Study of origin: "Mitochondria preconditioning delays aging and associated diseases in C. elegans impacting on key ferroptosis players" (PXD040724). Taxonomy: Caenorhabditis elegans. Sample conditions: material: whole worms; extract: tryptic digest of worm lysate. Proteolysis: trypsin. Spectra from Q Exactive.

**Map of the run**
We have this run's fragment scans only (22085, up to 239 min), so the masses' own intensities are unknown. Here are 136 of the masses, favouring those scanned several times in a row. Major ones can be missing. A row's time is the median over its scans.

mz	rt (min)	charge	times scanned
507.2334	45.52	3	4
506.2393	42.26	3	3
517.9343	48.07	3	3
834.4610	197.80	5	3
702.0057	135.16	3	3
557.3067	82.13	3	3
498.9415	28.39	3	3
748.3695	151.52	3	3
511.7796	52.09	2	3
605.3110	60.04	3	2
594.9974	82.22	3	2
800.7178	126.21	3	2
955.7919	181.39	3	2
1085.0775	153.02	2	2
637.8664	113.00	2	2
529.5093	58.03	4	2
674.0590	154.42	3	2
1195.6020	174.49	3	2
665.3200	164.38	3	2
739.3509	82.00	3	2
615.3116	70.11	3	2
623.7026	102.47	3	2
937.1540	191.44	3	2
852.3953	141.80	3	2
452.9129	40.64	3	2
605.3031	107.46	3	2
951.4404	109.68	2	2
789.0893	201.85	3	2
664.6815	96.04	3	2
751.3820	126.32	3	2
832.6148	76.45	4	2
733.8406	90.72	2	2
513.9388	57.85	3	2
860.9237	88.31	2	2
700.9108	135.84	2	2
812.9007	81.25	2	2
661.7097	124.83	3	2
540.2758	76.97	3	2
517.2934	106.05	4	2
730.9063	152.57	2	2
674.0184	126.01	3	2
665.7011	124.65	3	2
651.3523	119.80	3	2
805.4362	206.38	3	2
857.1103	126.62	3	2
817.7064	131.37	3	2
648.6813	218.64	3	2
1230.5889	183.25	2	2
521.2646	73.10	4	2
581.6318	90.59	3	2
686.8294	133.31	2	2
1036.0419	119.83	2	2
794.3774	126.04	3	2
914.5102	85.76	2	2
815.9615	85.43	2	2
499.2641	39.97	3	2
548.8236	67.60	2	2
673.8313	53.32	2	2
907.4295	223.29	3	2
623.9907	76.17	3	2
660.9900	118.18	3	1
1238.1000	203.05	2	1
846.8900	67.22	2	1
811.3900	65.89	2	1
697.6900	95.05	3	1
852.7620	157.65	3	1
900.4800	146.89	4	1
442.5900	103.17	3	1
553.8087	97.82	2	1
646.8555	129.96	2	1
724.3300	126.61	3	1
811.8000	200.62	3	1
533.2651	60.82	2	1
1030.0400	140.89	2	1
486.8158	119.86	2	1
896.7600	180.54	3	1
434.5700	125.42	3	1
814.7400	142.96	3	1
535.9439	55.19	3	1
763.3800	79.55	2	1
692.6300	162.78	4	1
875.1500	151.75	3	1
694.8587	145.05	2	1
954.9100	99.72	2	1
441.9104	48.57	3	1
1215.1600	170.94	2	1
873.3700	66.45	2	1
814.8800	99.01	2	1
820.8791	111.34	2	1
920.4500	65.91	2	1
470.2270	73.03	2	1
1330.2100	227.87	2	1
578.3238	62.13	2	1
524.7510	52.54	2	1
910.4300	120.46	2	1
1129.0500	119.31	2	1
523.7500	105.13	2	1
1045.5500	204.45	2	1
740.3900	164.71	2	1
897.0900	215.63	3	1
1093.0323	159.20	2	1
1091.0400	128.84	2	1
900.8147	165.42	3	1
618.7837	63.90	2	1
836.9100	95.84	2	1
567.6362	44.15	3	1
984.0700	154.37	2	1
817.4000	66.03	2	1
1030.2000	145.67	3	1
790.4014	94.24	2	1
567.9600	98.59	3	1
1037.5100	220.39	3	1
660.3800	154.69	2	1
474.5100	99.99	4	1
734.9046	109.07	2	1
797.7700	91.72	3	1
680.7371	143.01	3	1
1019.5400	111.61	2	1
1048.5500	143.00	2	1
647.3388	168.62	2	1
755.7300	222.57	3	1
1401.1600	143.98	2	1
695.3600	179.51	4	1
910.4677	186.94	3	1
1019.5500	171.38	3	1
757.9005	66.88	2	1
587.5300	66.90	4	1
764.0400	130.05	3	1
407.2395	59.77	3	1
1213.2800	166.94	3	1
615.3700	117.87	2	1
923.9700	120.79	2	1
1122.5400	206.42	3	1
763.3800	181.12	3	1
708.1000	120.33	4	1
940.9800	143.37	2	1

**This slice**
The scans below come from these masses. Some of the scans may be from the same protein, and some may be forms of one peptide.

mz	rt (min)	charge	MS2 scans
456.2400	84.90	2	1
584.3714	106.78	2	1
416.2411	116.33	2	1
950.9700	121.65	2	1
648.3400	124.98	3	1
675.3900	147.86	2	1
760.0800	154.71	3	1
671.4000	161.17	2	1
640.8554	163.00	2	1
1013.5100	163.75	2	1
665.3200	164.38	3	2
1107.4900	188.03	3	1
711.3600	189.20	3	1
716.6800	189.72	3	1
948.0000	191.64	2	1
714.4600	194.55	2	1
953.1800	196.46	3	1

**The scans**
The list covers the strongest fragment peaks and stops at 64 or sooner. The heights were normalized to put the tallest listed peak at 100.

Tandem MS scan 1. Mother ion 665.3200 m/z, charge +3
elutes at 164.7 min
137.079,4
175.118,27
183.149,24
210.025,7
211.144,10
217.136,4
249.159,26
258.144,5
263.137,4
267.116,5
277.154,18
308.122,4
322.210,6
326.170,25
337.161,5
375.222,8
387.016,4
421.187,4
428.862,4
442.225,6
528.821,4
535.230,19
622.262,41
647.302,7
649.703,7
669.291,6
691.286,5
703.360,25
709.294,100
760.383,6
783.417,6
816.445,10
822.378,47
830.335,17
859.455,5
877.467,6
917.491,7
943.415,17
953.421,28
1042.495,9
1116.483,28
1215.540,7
Annotation: none
Best hit: none found

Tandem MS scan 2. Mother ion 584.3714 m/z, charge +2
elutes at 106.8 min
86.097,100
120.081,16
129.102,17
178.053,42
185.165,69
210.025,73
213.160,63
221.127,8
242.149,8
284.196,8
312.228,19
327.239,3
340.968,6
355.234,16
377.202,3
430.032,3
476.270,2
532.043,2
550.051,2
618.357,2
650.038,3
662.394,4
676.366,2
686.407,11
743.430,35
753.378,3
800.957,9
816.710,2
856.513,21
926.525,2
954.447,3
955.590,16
Annotation:
imm L/I	86.10
y1-H2O	129.10
a2	185.17
b2	213.16
b3	312.23
y3	377.20
y4	476.27
y6	686.41
y7	743.43
y8	856.51
Best hit: LVVIGPLVETK (0.99)

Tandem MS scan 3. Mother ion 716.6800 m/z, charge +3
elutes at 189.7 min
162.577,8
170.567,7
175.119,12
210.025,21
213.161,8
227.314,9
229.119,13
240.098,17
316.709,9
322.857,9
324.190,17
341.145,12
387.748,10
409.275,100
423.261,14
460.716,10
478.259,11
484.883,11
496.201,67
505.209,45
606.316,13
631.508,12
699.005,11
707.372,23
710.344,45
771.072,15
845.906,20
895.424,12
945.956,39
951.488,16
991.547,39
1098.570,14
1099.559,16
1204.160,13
Annotation:
y1	175.12
y4	478.26
y5	606.32
y6	707.37
p-H2O 3+	710.34
y8	951.49
y9	1098.57
Best hit: MC[Carbamidomethyl]LPM[Oxidation]ISTVFMLTQTTTR at M+1 (0.50) / M[Oxidation]C[Carbamidomethyl]LPMISTVFMLTQTTTR at M+1 (0.35)

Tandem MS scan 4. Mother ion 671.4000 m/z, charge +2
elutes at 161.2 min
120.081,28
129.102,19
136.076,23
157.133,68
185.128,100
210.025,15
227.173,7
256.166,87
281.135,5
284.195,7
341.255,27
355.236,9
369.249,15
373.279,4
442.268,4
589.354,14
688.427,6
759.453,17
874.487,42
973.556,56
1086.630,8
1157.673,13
Annotation:
y1-H2O	129.10
a2	157.13
b2	185.13
internal-LI	227.17
b3	256.17
internal-AIV	284.20
a4	341.26
internal-AAIV	355.24
b4	369.25
y3	373.28
y5	589.35
y6	688.43
y7	759.45
y8	874.49
y9	973.56
y10	1086.63
y11	1157.67
Best hit: LAAIVDAVTDLIK (0.99)

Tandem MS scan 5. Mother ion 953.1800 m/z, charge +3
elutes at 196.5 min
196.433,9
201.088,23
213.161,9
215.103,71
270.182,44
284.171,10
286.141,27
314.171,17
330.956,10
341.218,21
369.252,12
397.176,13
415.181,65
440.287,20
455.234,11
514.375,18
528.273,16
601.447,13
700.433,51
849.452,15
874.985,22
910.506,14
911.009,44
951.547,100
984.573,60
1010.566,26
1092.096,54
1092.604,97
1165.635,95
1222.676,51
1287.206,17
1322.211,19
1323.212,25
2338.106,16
Annotation:
internal-AE	201.09
b2	215.10
y2	284.17
b3	286.14
internal-AEL	314.17
b4-H2O	397.18
b4	415.18
y15 2+	874.99
y16 2+	910.51
y8	951.55
y18 2+	1010.57
y19 2+	1092.10
y19 2+ isotope	1092.60
y20 2+	1165.64
y23 2+	1322.21
Best hit: DVAELFYTVALENVDKVPILIAC[Carbamidomethyl]HK (0.90)

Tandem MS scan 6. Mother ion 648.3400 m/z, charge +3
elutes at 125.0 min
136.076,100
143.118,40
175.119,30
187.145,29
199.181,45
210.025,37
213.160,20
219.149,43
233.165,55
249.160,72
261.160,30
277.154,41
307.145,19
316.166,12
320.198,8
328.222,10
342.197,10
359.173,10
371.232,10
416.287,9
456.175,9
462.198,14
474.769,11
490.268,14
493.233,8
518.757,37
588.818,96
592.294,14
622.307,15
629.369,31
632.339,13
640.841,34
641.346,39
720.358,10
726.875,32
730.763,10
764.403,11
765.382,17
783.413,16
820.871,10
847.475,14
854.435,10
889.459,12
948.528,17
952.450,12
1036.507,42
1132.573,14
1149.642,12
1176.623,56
Annotation:
y1	175.12
b3-H2O	359.17
y8 2+	474.77
b4	490.27
y10 2+	588.82
y12 2+	726.88
y13 2+	783.41
y7	847.48
y15-NH3 2+	889.46
y8	948.53
y10	1176.62
Best hit: FTQLFEPMTSLC[Carbamidomethyl]ALKR at M+1 (0.90)

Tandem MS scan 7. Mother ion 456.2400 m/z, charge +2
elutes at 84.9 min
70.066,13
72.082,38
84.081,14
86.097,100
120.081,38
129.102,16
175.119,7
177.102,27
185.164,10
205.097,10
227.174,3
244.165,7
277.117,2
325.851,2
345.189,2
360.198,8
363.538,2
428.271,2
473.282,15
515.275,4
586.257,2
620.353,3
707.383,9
Annotation:
imm L/I	86.10
imm F	120.08
y1	175.12
a2	177.10
b2	205.10
y6-H2O 2+	345.19
y3	360.20
y4	473.28
y5	620.35
y6	707.38
Best hit: GFSFLANR (0.99)

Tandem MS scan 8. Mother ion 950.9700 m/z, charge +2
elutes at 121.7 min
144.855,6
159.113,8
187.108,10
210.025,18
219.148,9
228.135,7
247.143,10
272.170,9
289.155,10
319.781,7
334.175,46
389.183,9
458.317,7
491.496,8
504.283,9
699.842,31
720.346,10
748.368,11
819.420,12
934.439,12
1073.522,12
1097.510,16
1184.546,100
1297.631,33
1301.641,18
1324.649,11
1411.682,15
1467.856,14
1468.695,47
Annotation:
a2	159.11
b2	187.11
internal-VF-CO	219.15
internal-NI	228.14
internal-VF	247.14
b3	334.18
y4	504.28
y6	720.35
y7	819.42
y8	934.44
y9	1097.51
y10	1184.55
y11	1297.63
y12	1411.68
y13	1468.70
Best hit: SVFVGNISYDVSEDTIR (0.99)

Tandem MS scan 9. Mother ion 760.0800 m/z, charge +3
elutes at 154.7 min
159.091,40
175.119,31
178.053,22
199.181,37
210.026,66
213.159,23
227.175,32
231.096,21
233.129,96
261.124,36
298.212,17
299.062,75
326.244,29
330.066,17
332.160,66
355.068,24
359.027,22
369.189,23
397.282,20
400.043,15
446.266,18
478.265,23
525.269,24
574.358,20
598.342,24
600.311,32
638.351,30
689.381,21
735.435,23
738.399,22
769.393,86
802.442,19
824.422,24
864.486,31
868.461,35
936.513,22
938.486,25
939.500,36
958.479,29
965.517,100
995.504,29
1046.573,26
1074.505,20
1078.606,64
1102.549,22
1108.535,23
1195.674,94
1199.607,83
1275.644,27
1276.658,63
Annotation:
internal-PYA	332.16
y4	525.27
y10 2+	600.31
y5	638.35
b6	689.38
internal-PNHILY	738.40
y6	769.39
y7	868.46
y8	939.50
b8	965.52
b9	1078.61
y9	1102.55
y10	1199.61
Best hit: NLPNHILYLPYAVMLSQYK at M+1 (0.99)

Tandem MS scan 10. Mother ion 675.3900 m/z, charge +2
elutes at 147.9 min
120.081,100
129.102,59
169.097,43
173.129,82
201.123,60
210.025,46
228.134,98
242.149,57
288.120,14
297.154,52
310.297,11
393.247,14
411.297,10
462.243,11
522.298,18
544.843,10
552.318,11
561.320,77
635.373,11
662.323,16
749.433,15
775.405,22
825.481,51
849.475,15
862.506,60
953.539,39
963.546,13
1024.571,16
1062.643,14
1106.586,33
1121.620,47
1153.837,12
Annotation:
imm F	120.08
y1-H2O	129.10
b2	228.13
internal-PAQ	297.15
y3	393.25
y10-H2O 2+	552.32
y10 2+	561.32
y7	825.48
y8	953.54
y9	1024.57
y10	1121.62
Best hit: INPAQFATLFVK at M+1 (0.90)

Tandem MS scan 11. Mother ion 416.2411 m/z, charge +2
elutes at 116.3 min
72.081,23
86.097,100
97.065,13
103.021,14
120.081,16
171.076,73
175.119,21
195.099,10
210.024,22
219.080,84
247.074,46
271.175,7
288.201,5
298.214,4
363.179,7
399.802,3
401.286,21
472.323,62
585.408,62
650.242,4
Annotation:
imm L/I	86.10
y1	175.12
a2	219.08
b2	247.07
y2-NH3	271.18
y2	288.20
internal-LAI	298.21
y3	401.29
y4	472.32
y5	585.41
Best hit: DMLAILR (0.99)

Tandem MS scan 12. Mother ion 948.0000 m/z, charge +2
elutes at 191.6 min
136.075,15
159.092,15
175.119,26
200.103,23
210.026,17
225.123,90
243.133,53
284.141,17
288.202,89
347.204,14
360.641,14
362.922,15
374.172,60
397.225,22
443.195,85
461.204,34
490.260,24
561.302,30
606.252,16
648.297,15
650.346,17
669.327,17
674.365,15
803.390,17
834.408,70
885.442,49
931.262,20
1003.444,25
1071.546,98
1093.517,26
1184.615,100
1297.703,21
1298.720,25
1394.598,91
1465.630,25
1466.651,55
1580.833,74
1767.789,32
Annotation:
imm Y	136.08
imm W	159.09
y1	175.12
b2	200.10
y3	347.20
internal-PWL	397.23
y7	885.44
y9	1071.55
y10	1184.62
y11	1297.70
y13	1580.83
Best hit: AQNPWLLSVYEFVATR at M+1 (0.90) / AQN[Deamidated]PWLLSVYEFVATR (0.05)

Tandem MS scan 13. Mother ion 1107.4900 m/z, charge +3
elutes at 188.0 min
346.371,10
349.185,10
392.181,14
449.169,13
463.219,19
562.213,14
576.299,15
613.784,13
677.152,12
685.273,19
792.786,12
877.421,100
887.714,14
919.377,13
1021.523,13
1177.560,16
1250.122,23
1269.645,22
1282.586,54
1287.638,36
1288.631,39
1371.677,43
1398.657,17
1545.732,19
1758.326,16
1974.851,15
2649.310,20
Annotation:
b4-H2O	449.17
internal-PDFSD	562.21
b6	685.27
y9	1021.52
y11	1269.65
y22 2+	1282.59
y12	1398.66
y13	1545.73
Best hit: DTYSFAAPDFSDQDLTFETFMYHTIATGK at M+1 (0.60) / none of these (0.40)

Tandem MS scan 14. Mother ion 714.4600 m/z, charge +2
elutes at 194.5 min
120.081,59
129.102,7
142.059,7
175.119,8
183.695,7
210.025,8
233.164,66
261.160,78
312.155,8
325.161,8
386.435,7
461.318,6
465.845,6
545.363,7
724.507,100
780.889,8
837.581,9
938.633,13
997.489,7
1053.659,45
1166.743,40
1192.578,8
Annotation:
imm F	120.08
y1	175.12
a2	233.16
b2	261.16
y8-NH3 2+	461.32
y6	724.51
y7	837.58
y8	938.63
y9	1053.66
y10	1166.74
Best hit: FLIDTLPILLIR at M+1 (0.99)

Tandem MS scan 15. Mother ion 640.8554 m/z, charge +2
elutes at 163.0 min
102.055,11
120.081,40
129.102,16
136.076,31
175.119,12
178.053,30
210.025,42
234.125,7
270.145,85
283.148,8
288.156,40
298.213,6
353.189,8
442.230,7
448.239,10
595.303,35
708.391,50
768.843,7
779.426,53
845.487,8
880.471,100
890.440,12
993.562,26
Annotation:
imm F	120.08
y1	175.12
b3-H2O	270.15
b3	288.16
y3	448.24
y4	595.30
y5	708.39
y6	779.43
y7	880.47
y8	993.56
Best hit: SSLLTAIFC[Carbamidomethyl]LR (0.99)

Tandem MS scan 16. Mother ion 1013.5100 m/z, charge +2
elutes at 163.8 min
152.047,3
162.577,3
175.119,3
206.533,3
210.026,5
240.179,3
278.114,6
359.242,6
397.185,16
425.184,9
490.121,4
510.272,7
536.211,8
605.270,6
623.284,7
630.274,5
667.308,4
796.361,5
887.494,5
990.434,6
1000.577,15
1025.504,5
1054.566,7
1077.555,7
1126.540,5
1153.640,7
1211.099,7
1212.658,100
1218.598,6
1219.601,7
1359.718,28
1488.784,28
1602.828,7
Annotation:
y1	175.12
b3	278.11
y3	359.24
a4	397.19
b4	425.18
b6	667.31
b7-H2O	796.36
y8	887.49
y9	1000.58
y11	1212.66
y12	1359.72
y13	1488.78
Best hit: GYGFIEFPDIQTAEVAIR (0.90)

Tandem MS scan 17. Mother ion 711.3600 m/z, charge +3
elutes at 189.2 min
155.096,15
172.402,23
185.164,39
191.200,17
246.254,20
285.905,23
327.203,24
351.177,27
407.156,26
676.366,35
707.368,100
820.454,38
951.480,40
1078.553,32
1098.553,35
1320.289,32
Annotation:
y6	707.37
y7	820.45
y8	951.48
y9	1098.55
Best hit: MC[Carbamidomethyl]LPMISTVFMLTQTTTR at M+1 (0.60) / none of these (0.40)

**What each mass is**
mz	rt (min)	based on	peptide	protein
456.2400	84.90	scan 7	GFSFLANR	Signal recognition particle 14 kDa protein (O16928)
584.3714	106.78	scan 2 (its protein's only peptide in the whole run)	LVVIGPLVETK	F12F6.7 (rests on one peptide)
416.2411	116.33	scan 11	DMLAILR	ekl-6
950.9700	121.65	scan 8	SVFVGNISYDVSEDTIR	cpf-2
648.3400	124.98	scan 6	FTQLFEPMTSLC[Carbamidomethyl]ALKR at M+1	Signal recognition particle 14 kDa protein (O16928)
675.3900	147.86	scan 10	INPAQFATLFVK at M+1	Signal recognition particle 14 kDa protein (O16928)
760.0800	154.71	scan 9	NLPNHILYLPYAVMLSQYK at M+1	Signal recognition particle 14 kDa protein (O16928)
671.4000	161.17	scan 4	LAAIVDAVTDLIK	Signal recognition particle 14 kDa protein (O16928)
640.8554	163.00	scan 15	SSLLTAIFC[Carbamidomethyl]LR	Signal recognition particle 14 kDa protein (O16928)
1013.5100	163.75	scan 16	GYGFIEFPDIQTAEVAIR	cpf-2
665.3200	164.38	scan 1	unassigned	-
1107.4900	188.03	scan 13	DTYSFAAPDFSDQDLTFETFMYHTIATGK at M+1 (uncertain)	Signal recognition particle 14 kDa protein (O16928), if the peptide is right
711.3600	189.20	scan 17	MC[Carbamidomethyl]LPMISTVFMLTQTTTR at M+1 (uncertain)	ekl-6, if the peptide is right
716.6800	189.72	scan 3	MC[Carbamidomethyl]LPM[Oxidation]ISTVFMLTQTTTR at M+1 (site uncertain)	ekl-6
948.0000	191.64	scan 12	AQNPWLLSVYEFVATR at M+1	Signal recognition particle 14 kDa protein (O16928)
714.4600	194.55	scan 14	FLIDTLPILLIR at M+1	Signal recognition particle 14 kDa protein (O16928)
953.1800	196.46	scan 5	DVAELFYTVALENVDKVPILIAC[Carbamidomethyl]HK	ADP-ribosylation factor-related protein 1 (Q22013)

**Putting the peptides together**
- Scans 3 and 11: 2 peptides of RTP1_C1 domain-containing protein (ekl-6, Q22528). These scans cover residues 616-633 and 904-910 of its 964 residues. Scan 17 may belong here too.
- Scans 4, 6, 7, 9, 10, 12, 14 and 15: 8 peptides of Signal recognition particle 14 kDa protein (CELE_F25G6.9, O16928). These scans cover residues 27-34, 66-77, 231-249, 432-447, 491-503, 593-604, 791-806 and 832-842 of its 1373 residues. Scan 13 may belong here too.
- Scans 8 and 16: 2 peptides of RRM domain-containing protein (cpf-2, O45577). These scans cover residues 19-35 and 60-77 of its 336 residues.